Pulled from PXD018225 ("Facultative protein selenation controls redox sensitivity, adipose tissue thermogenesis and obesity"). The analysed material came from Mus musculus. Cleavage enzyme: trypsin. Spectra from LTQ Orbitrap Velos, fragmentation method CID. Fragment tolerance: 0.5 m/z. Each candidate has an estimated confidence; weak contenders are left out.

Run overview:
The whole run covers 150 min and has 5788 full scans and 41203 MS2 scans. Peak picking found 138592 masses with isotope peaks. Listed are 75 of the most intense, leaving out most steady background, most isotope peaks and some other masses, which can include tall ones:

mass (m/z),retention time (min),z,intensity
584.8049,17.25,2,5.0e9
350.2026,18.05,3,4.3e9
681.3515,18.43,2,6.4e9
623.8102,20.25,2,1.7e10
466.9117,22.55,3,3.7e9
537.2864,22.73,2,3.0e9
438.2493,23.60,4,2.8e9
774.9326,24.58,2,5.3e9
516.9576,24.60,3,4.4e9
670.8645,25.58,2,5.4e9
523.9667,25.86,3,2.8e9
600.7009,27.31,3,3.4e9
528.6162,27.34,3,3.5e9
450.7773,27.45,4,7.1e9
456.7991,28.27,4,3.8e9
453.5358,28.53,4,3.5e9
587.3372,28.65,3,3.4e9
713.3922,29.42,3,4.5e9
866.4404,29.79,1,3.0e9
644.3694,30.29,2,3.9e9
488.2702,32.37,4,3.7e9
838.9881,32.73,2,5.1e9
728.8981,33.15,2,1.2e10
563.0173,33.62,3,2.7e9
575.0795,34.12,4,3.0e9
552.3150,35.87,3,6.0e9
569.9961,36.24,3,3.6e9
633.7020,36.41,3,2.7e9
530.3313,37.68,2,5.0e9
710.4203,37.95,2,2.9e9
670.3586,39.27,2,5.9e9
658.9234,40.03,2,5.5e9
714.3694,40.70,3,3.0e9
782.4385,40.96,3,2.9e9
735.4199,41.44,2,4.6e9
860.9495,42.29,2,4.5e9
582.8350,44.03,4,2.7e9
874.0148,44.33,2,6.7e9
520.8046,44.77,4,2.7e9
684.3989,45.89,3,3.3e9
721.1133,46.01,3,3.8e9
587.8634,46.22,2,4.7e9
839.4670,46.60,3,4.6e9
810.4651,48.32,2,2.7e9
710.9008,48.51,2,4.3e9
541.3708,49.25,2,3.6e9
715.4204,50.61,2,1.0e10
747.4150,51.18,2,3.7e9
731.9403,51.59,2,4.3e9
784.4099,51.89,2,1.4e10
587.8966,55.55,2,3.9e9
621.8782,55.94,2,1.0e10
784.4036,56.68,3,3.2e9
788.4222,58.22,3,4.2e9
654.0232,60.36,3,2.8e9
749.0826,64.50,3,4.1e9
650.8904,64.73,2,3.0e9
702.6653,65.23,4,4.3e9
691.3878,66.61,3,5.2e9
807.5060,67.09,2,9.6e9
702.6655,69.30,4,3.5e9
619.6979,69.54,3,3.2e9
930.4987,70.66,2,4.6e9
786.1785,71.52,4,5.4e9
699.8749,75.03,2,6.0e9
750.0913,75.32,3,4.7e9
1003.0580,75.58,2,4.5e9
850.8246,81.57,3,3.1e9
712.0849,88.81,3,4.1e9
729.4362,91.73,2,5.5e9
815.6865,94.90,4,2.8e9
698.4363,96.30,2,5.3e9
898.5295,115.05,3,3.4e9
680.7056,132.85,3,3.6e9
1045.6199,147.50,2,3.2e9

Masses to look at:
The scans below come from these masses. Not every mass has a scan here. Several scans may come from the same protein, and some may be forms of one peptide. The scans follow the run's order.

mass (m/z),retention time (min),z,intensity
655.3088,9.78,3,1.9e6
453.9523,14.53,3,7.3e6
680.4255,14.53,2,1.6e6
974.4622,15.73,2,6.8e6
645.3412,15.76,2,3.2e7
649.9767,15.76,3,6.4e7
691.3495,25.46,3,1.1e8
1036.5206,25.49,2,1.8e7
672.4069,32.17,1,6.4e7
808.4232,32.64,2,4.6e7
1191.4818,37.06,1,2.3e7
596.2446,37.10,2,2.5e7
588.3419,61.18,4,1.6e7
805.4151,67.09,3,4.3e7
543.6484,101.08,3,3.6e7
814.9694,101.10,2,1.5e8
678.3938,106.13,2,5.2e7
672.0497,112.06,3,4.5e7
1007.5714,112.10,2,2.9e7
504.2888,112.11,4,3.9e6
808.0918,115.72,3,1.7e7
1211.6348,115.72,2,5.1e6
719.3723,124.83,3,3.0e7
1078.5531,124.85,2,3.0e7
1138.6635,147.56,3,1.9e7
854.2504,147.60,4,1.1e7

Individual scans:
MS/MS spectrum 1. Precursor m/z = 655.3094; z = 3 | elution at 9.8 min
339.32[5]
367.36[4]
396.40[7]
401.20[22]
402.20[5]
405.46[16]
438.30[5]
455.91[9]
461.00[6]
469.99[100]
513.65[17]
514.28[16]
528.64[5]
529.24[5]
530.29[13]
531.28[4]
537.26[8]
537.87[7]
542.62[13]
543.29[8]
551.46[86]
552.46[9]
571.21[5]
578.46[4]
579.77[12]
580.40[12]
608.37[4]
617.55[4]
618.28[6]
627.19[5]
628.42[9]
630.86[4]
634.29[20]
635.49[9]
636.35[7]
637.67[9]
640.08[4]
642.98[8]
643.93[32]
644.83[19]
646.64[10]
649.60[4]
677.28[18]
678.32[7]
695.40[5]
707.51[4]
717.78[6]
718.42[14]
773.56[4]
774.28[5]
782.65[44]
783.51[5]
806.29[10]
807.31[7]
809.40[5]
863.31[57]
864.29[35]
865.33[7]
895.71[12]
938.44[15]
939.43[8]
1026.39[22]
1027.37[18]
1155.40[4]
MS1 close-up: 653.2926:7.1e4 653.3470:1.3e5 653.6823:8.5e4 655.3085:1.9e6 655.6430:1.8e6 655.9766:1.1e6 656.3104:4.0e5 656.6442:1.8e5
Annotation:
mz,ion
401.20,y3
530.29,y4
677.28,y5
806.29,y6
863.31,y7
1026.39,y8
513.65,y8++
1155.40,y9
578.46,y9++
707.51,y12++
438.30,b2
608.37,b4
695.40,b5
809.40,b6
405.46,b6++
938.44,b7
469.99,b7++
579.77,b9++
717.78,b11++
782.65,b12++
895.71,b14++
551.46,b8++ or b3
402.20,y3 M+1
531.28,y4 M+1
678.32,y5 M+1
807.31,y6 M+1
864.29,y7 M+1
939.43,b7 M+1
Proposed peptide: (tmt)-HAIGSNEYGEM(ox)EPER - confident, 99%

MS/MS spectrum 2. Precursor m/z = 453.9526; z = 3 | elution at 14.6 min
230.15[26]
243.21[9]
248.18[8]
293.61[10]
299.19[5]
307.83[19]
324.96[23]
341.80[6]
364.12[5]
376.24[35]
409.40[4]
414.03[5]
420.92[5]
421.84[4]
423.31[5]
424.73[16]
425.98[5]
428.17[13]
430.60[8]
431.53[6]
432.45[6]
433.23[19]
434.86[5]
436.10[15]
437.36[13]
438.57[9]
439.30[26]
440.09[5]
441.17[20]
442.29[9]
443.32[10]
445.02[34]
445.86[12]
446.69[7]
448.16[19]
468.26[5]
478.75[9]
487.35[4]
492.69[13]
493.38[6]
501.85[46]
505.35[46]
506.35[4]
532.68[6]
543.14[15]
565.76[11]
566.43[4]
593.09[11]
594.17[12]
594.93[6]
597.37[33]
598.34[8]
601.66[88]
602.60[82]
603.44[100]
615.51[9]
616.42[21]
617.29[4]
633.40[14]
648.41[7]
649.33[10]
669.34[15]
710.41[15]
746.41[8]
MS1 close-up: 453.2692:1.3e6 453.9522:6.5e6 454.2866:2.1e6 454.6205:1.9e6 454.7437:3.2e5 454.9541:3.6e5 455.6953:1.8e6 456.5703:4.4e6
Annotation:
mz,ion
376.24,y1
505.35,y2
633.40,y3
746.41,y4
243.21,b2++
307.83,b3++
428.17,b5++
492.69,b6++
487.35,y2-H2O
616.42,y3-NH3
597.37,b3-NH3
448.16,p-H2O+++
506.35,y2 M+1
598.34,b3-NH3 M+1
617.29,y3-NH3 M+1
Proposed peptide: (tmt)-VREIQEK(tmt) - confident, 98%

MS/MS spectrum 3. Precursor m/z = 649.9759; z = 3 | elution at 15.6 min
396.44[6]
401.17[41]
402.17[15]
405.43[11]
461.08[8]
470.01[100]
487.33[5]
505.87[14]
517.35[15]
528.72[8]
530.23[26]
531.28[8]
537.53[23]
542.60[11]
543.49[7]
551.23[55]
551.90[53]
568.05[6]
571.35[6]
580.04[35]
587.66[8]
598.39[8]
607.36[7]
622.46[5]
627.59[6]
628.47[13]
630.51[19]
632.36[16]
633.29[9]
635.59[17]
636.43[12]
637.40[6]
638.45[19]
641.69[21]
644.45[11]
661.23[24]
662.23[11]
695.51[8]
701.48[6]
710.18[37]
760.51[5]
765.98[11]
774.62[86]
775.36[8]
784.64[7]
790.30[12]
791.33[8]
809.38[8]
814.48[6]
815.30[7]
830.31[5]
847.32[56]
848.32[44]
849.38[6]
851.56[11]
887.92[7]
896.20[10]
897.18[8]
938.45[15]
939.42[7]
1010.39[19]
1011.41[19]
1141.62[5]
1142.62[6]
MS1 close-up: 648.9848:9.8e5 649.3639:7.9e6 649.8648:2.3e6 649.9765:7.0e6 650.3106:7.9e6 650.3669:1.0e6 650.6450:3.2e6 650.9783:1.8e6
Compared with scan 1, the neutral mass is about 16.00 Da lighter. The peaks in common include scan 1's b5, b6, b6++, b7, b7++, b9++, y3 and y4. Shifted by that mass, divided by the ion's charge: scan 1's b11++ to 710.18, b12++ to 774.62, y5 to 661.23, y6 to 790.30, y7 to 847.32.
Annotation:
mz,ion
401.17,y3
530.23,y4
661.23,y5
790.30,y6
847.32,y7
1010.39,y8
505.87,y8++
695.51,b5
809.38,b6
405.43,b6++
938.45,b7
470.01,b7++
580.04,b9++
644.45,b10++
710.18,b11++
774.62,b12++
830.31,y7-NH3
551.23,b8++ or b3
402.17,y3 M+1
531.28,y4 M+1
662.23,y5 M+1
939.42,b7 M+1
Proposed peptide: (tmt)-HAIGSNEYGEMEPER - confident, 99%

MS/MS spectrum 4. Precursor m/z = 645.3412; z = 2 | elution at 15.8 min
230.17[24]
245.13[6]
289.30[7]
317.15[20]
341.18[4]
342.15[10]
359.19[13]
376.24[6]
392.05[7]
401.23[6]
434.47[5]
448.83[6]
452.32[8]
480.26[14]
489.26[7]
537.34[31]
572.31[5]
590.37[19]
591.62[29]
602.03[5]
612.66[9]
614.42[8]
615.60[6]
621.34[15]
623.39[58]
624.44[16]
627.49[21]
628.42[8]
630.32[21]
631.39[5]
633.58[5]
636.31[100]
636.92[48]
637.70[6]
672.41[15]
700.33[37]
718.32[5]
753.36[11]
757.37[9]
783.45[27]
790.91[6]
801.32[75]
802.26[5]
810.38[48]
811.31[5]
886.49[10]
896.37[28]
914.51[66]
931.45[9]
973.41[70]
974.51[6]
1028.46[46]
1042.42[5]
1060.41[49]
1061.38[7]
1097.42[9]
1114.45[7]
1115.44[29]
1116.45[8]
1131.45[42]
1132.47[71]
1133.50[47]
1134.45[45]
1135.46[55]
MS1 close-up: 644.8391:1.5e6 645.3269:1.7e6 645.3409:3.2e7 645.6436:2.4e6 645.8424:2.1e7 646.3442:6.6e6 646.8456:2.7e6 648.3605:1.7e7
Annotation:
mz,ion
376.24,y3
489.26,y4
590.37,y5
753.36,y6
810.38,y7
973.41,y8
317.15,b1
480.26,b2
537.34,b3
700.33,b4
801.32,b5
914.51,b6
1028.46,b7
1115.44,b8
359.19,y3-NH3
572.31,y5-H2O
783.45,b5-H2O
896.37,b6-H2O
1097.42,b8-H2O
289.30,a1
452.32,a2
886.49,a6
636.31,p-H2O++
802.26,b5 M+1
811.31,y7 M+1
974.51,y8 M+1
1116.45,b8 M+1
Proposed peptide: (tmt)-SYGYTINSR - confident, 99%

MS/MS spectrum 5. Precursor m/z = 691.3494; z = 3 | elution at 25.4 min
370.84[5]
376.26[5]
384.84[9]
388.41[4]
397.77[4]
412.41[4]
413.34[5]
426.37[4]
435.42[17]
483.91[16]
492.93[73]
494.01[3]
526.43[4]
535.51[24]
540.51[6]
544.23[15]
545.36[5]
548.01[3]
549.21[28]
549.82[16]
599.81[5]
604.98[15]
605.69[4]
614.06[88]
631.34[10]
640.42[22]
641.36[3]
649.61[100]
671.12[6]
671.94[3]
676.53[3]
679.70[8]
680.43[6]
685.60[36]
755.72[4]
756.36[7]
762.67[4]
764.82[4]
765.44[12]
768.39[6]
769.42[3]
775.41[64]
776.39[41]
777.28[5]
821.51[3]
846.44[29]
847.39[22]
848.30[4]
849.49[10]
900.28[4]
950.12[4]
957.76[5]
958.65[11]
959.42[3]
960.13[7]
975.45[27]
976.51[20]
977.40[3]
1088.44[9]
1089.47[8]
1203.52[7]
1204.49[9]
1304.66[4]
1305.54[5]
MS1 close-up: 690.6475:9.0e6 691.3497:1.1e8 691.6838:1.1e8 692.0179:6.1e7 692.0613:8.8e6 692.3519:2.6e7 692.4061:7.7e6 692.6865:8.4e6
Annotation:
mz,ion
775.41,y7
846.44,y8
975.45,y9
1088.44,y10
1203.52,y11
1304.66,y12
764.82,y14++
544.23,b3
631.34,b4
768.39,b5
384.84,b5++
435.42,b6++
492.93,b7++
614.06,b9++
649.61,b10++
604.98,b9-H2O++
640.42,b10-H2O++
549.21,y5 or b8++
685.60,p-H2O+++
545.36,b3 M+1
769.42,b5 M+1
776.39,y7 M+1
976.51,y9 M+1
Proposed peptide: (tmt)-GQESHTDIEAPEGFAVR - confident, 99%

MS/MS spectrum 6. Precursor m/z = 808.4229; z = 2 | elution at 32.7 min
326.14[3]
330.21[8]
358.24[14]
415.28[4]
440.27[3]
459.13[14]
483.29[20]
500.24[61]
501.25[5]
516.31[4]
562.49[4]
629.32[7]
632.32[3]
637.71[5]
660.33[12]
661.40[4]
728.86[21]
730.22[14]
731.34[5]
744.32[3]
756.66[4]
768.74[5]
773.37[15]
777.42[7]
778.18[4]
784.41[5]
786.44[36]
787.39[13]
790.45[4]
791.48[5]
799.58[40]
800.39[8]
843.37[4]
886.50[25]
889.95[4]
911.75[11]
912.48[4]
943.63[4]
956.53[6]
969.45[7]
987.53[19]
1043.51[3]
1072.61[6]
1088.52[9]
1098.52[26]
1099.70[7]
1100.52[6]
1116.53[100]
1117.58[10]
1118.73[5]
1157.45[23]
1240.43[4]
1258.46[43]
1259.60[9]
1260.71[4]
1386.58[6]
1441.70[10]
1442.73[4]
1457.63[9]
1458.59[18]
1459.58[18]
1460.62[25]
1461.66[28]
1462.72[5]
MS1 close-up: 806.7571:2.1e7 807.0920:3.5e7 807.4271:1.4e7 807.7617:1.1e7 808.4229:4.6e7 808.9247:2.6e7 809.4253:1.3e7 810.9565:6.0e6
Annotation:
mz,ion
500.24,y3
629.32,y4
730.22,y5
843.37,y6
956.53,y7
1043.51,y8
1157.45,y10
1258.46,y11
358.24,b1
459.13,b2
516.31,b3
660.33,b5
773.37,b6
886.50,b7
987.53,b8
1116.53,b9
1441.70,b11
969.45,b8-H2O
1098.52,b9-H2O
330.21,a1
632.32,a5
1088.52,a9
799.58,p-H2O++
501.25,y3 M+1
661.40,b5 M+1
731.34,y5 M+1
1099.70,b9-H2O M+1
1117.58,b9 M+1
1259.60,y11 M+1
1442.73,b11 M+1
Proposed peptide: (tmt)-QTGGSLLTEPC(nem)R - confident, 99%

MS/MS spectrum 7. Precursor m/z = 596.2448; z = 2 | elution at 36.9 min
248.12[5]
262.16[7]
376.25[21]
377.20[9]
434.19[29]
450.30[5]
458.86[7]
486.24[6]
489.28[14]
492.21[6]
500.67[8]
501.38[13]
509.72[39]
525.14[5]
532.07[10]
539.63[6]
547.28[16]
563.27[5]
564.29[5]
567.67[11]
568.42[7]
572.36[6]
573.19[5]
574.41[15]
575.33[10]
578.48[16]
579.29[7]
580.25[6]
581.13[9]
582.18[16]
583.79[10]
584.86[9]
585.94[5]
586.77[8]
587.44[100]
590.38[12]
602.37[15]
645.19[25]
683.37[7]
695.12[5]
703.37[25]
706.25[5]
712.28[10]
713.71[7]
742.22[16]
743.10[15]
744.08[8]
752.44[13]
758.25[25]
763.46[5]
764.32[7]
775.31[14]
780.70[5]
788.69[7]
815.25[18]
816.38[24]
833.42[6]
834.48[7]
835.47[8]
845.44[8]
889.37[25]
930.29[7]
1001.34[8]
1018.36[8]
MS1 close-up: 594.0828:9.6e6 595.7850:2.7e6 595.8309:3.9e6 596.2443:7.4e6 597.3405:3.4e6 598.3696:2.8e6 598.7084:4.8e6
Annotation:
mz,ion
262.16,y2
377.20,y3
434.19,y4
547.28,y5
775.31,y6
889.37,y7
1018.36,y8
509.72,y8++
645.19,b4
758.25,b5
815.25,b6
930.29,b7
1001.34,y8-NH3
587.44,p-H2O++
Proposed peptide: (ac)-MENC(nem)LGDSR - confident, 99%

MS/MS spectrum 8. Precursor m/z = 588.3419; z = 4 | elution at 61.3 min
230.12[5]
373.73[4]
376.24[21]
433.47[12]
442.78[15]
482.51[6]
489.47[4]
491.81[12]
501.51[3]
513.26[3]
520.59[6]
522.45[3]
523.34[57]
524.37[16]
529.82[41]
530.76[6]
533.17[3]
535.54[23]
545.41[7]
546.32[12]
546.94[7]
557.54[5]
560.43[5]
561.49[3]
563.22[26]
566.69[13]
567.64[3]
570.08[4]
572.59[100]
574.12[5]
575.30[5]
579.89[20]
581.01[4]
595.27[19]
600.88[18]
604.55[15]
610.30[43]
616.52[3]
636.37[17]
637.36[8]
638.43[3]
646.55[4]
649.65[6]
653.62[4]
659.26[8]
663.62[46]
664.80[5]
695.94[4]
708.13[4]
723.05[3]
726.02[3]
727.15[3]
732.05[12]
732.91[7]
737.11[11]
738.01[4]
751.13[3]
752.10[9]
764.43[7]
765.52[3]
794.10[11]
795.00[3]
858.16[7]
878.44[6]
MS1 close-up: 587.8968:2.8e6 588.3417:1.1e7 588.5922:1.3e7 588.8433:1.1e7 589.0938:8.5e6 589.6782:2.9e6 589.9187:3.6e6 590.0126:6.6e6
Annotation:
mz,ion
376.24,y1
523.34,y2
636.37,y3
764.43,y4
878.44,y5
513.26,y6++
546.32,b4++
595.27,b5++
663.62,b6++
442.78,b6+++
737.11,b7++
491.81,b7+++
794.10,b8++
529.82,b8+++
572.59,b9+++
610.30,b10+++
524.37,y2 M+1
637.36,y3 M+1
765.52,y4 M+1
Proposed peptide: (tmt)-IYC(nem)K(tmt)PHFNQLFK(tmt) - confident, 99%

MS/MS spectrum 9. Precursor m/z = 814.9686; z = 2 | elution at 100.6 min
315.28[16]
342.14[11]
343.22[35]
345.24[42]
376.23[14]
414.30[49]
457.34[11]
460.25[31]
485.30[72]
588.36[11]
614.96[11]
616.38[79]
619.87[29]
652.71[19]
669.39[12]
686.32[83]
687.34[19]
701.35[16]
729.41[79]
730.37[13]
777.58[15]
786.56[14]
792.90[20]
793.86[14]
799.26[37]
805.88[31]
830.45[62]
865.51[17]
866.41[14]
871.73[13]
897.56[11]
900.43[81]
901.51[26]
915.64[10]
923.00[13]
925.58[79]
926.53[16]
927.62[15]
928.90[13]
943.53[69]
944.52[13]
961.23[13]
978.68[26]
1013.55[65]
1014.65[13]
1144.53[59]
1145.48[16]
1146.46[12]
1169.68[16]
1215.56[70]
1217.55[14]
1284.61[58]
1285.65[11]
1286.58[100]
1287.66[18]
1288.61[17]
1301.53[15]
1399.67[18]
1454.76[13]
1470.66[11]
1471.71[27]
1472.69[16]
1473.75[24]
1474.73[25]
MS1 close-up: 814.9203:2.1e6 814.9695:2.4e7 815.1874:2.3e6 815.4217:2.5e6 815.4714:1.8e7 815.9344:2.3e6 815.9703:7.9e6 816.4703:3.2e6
Annotation:
mz,ion
345.24,y3
460.25,y4
686.32,y6
799.26,y7
900.43,y8
1013.55,y9
1144.53,y10
1215.56,y11
1286.58,y12
343.22,b1
414.30,b2
485.30,b3
616.38,b4
729.41,b5
830.45,b6
943.53,b7
1169.68,b9
1284.61,b10
1454.76,b12
925.58,b7-H2O
315.28,a1
457.34,a3
588.36,a4
701.35,a5
805.88,p-H2O++
687.34,y6 M+1
730.37,b5 M+1
901.51,y8 M+1
926.53,b7-H2O M+1
944.52,b7 M+1
1014.65,y9 M+1
1145.48,y10 M+1
1285.65,b10 M+1
1287.66,y12 M+1
Proposed peptide: (tmt)-LAAMLTLPEDVAR - confident, 99%

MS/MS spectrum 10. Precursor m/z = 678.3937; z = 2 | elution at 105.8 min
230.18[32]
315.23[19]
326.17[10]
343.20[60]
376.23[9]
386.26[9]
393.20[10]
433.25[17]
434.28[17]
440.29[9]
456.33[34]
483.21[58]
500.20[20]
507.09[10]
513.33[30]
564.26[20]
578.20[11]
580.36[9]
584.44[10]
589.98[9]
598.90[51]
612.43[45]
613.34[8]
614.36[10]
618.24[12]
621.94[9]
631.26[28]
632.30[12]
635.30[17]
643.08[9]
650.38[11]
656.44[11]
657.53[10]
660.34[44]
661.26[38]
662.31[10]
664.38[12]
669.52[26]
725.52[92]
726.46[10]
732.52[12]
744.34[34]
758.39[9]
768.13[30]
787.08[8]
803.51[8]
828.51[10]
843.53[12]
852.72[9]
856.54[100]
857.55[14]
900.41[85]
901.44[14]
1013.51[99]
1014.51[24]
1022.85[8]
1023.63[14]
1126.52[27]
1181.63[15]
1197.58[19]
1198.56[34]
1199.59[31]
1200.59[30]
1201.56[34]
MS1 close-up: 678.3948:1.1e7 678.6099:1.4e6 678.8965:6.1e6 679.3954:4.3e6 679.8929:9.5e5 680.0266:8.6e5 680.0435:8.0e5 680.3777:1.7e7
Annotation:
mz,ion
500.20,y3
631.26,y4
744.34,y5
843.53,y6
900.41,y7
1013.51,y8
343.20,b1
456.33,b2
513.33,b3
612.43,b4
725.52,b5
856.54,b6
1181.63,b8
483.21,y3-NH3
315.23,a1
584.44,a4
828.51,a6
669.52,p-H2O++
613.34,b4 M+1
632.30,y4 M+1
726.46,b5 M+1
857.55,b6 M+1
901.44,y7 M+1
1014.51,y8 M+1
Proposed peptide: (tmt)-LLGVLMPC(nem)R - confident, 99%

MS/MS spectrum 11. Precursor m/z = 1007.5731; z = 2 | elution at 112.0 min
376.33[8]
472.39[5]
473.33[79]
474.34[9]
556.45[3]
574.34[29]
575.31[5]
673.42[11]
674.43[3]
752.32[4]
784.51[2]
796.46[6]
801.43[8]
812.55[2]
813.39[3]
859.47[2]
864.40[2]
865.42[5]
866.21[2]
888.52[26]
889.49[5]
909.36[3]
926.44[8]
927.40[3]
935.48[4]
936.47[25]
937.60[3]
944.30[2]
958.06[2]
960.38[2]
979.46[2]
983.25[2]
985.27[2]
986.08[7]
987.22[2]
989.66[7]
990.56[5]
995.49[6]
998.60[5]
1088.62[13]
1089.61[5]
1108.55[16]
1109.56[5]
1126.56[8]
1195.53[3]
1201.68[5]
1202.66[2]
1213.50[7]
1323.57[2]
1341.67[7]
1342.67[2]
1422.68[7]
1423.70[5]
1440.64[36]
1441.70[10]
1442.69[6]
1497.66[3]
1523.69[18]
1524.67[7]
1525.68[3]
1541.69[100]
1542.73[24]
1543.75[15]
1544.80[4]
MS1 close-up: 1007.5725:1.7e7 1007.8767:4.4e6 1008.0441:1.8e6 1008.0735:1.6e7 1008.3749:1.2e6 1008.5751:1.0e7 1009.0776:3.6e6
Annotation:
mz,ion
376.33,y1
473.33,y2
574.34,y3
673.42,y4
801.43,y5
888.52,y6
1088.62,y8
1201.68,y9
813.39,b7
926.44,b8
1126.56,b10
1213.50,b11
1341.67,b12
1440.64,b13
1541.69,b14
784.51,y5-NH3
796.46,b7-NH3
909.36,b8-NH3
995.49,b9-H2O
1108.55,b10-H2O
1195.53,b11-H2O
1323.57,b12-H2O
1422.68,b13-H2O
1523.69,b14-H2O
998.60,p-H2O++
474.34,y2 M+1
575.31,y3 M+1
674.43,y4 M+1
889.49,y6 M+1
927.40,b8 M+1
1089.61,y8 M+1
1202.66,y9 M+1
1342.67,b12 M+1
1441.70,b13 M+1
1542.73,b14 M+1
Proposed peptide: NEILDEVISLSQVTPK(tmt) - confident, 99%

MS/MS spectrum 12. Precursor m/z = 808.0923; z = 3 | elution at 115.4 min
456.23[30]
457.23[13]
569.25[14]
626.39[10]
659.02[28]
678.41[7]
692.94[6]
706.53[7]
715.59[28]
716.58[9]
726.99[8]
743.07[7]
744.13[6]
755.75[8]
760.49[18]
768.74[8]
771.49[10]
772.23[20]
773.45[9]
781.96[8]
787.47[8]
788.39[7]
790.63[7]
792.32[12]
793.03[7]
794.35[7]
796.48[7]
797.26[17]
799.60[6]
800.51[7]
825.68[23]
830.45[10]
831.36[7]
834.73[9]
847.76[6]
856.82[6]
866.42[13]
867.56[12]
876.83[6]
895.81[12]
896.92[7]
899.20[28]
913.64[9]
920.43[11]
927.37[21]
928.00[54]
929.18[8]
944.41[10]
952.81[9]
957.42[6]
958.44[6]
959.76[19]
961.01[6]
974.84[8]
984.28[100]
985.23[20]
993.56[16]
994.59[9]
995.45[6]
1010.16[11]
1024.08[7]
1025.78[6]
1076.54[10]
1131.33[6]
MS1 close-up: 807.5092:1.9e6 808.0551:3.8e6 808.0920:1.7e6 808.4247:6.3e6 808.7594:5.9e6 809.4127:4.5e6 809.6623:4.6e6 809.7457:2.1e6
Annotation:
mz,ion
569.25,y5
626.39,y6
830.45,y8
993.56,y9
944.41,b6
659.02,b9++
715.59,b10++
825.68,b12++
899.20,b13++
1076.54,b17++
456.23,y4 or b2
797.26,b11++ or b5-H2O
984.28,y17++ or b15++
994.59,y9 M+1
Proposed peptide: (tmt)-EPFVLEENEIYGFGLPSPR - probable, 90%

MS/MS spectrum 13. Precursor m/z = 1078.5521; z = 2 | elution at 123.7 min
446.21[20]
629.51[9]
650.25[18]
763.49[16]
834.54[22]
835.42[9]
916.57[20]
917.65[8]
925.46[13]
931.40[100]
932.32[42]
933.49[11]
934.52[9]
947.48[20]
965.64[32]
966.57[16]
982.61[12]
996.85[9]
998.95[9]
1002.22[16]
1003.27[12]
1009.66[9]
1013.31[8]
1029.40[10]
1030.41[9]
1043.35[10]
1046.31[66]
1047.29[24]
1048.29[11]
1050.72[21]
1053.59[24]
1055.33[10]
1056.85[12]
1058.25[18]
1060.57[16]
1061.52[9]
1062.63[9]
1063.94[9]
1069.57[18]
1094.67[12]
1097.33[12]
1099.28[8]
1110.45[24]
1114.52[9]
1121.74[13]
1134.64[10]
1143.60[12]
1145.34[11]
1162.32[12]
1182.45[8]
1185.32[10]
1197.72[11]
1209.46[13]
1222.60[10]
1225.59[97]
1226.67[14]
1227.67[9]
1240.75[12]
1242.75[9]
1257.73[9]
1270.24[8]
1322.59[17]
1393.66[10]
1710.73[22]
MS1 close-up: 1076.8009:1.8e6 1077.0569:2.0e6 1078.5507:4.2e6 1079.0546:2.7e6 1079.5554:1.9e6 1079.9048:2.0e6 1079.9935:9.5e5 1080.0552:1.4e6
Annotation:
mz,ion
931.40,y8
1046.31,y9
1209.46,y10
1322.59,y11
1393.66,y12
1710.73,y15
446.21,b2
650.25,b4
763.49,b5
834.54,b6
947.48,b7
1110.45,b8
1225.59,b9
1029.40,y9-NH3
1069.57,p-H2O++
835.42,b6 M+1
932.32,y8 M+1
1047.29,y9 M+1
1226.67,b9 M+1
Proposed peptide: (tmt)-TDGFLALYN(deam)GLSASLC(nem)R - probable, 90%

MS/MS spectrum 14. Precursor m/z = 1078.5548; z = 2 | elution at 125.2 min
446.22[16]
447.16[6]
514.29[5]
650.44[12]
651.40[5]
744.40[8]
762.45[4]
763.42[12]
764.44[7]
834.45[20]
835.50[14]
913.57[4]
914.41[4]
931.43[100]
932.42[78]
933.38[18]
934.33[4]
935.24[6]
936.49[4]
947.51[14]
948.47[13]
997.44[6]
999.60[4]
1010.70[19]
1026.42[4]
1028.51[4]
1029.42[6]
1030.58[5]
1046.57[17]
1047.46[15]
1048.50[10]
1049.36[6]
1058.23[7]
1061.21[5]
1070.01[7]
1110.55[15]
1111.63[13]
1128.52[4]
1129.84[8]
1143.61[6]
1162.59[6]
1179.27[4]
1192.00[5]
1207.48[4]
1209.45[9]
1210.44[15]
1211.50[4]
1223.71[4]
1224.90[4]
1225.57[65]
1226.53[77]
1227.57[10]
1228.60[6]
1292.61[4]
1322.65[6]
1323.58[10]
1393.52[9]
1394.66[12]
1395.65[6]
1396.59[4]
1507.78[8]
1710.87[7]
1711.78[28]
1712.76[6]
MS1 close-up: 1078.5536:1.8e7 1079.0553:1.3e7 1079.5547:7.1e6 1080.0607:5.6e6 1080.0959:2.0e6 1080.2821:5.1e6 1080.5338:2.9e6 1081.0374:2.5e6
The same precursor as scan 13, but 2 min later. The peaks in common include scan 13's b8, b9, y8, y9, y10, y11, y12 and y15.
Annotation:
mz,ion
931.43,y8
1046.57,y9
1209.45,y10
1322.65,y11
1393.52,y12
1710.87,y15
446.22,b2
650.44,b4
763.42,b5
834.45,b6
947.51,b7
1110.55,b8
1225.57,b9
744.40,y6-NH3
914.41,y8-NH3
1028.51,y9-H2O
1029.42,y9-NH3
447.16,b2 M+1
651.40,b4 M+1
764.44,b5 M+1
1111.63,b8 M+1
Proposed peptide: (tmt)-TDGFLALYN(deam)GLSASLC(nem)R - confident, 98%

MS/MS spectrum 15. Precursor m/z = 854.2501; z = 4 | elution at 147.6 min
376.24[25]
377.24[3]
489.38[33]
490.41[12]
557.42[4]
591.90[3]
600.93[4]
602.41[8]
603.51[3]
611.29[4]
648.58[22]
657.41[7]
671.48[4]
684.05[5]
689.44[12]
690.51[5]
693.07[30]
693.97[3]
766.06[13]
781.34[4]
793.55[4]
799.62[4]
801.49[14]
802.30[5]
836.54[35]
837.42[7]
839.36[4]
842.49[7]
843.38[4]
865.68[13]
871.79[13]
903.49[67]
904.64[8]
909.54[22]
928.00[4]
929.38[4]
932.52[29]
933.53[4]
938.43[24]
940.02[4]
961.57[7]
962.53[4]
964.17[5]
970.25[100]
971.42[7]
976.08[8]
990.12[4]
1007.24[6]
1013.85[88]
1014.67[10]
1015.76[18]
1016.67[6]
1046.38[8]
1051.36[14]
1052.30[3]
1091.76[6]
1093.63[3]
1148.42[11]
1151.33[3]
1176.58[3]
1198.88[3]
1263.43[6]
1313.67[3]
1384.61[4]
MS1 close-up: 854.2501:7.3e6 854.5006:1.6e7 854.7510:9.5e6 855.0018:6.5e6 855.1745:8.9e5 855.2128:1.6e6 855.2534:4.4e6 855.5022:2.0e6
Annotation:
mz,ion
376.24,y1
489.38,y2
602.41,y3
689.44,y4
909.54,y12++
1015.76,y14++
1051.36,y15++
1151.33,y17++
929.38,b7
1313.67,b11
1384.61,b12
693.07,b12++
1091.76,b17++
1148.42,b18++
1198.88,b19++
1263.43,b20++
377.24,y1 M+1
490.41,y2 M+1
603.51,y3 M+1
690.51,y4 M+1
Proposed peptide: (tmt)-ALPSSEDLASLAPDLDK(tmt)ITESLSLLK(tmt) - confident, 99%

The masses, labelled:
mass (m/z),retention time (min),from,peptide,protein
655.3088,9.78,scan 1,(tmt)-HAIGSNEYGEM(ox)EPER,Pdp2
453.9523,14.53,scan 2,(tmt)-VREIQEK(tmt),Opa1
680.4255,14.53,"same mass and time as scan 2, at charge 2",(tmt)-VREIQEK(tmt),Opa1
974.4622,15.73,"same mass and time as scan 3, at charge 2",(tmt)-HAIGSNEYGEMEPER,Pdp2
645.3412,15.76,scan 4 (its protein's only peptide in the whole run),(tmt)-SYGYTINSR,Minpp1 (rests on one peptide)
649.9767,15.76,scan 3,(tmt)-HAIGSNEYGEMEPER,Pdp2
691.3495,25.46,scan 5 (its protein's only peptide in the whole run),(tmt)-GQESHTDIEAPEGFAVR,C1rl (rests on one peptide)
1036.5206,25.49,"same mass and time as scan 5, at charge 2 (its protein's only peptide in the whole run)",(tmt)-GQESHTDIEAPEGFAVR,C1rl (rests on one peptide)
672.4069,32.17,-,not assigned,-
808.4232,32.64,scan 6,(tmt)-QTGGSLLTEPC(nem)R,Vps13d
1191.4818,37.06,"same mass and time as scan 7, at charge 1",(ac)-MENC(nem)LGDSR,Lima1
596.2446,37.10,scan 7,(ac)-MENC(nem)LGDSR,Lima1
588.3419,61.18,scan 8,(tmt)-IYC(nem)K(tmt)PHFNQLFK(tmt),Lima1
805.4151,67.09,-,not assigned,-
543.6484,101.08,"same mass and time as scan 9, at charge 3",(tmt)-LAAMLTLPEDVAR,Pdp2
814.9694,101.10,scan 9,(tmt)-LAAMLTLPEDVAR,Pdp2
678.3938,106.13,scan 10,(tmt)-LLGVLMPC(nem)R,Pdp2
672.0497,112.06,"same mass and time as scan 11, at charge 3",NEILDEVISLSQVTPK(tmt),Opa1
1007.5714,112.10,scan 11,NEILDEVISLSQVTPK(tmt),Opa1
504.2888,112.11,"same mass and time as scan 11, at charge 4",NEILDEVISLSQVTPK(tmt),Opa1
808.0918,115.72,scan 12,(tmt)-EPFVLEENEIYGFGLPSPR,Vps13d
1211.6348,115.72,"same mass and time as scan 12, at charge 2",(tmt)-EPFVLEENEIYGFGLPSPR,Vps13d
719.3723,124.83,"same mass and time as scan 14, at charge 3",(tmt)-TDGFLALYN(deam)GLSASLC(nem)R,Slc25a10
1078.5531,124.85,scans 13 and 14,(tmt)-TDGFLALYN(deam)GLSASLC(nem)R,Slc25a10
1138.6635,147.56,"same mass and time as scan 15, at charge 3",(tmt)-ALPSSEDLASLAPDLDK(tmt)ITESLSLLK(tmt),Opa1
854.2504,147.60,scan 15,(tmt)-ALPSSEDLASLAPDLDK(tmt)ITESLSLLK(tmt),Opa1

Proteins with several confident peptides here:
- Scans 1, 3, 9 and 10: 3 peptides of [Pyruvate dehydrogenase [acetyl-transferring]]-phosphatase 2, mitochondrial (Pdp2, Q504M2). These scans cover residues 341-349 and 480-507 of its 532 residues.
- Scans 2, 11 and 15: 3 peptides of Dynamin-like GTPase OPA1, mitochondrial (Opa1, P58281). These scans cover residues 155-180, 599-614 and 942-948 of its 960 residues.
- Scans 6 and 12: 2 peptides of Vacuolar protein sorting 13D (Vps13d, B1ART2). These scans cover residues 1352-1370 and 2196-2207 of its 4390 residues.
- Scans 7 and 8: 2 peptides of LIM domain and actin-binding protein 1 (Lima1, Q9ERG0). These scans cover residues 161-169 and 434-445 of its 753 residues.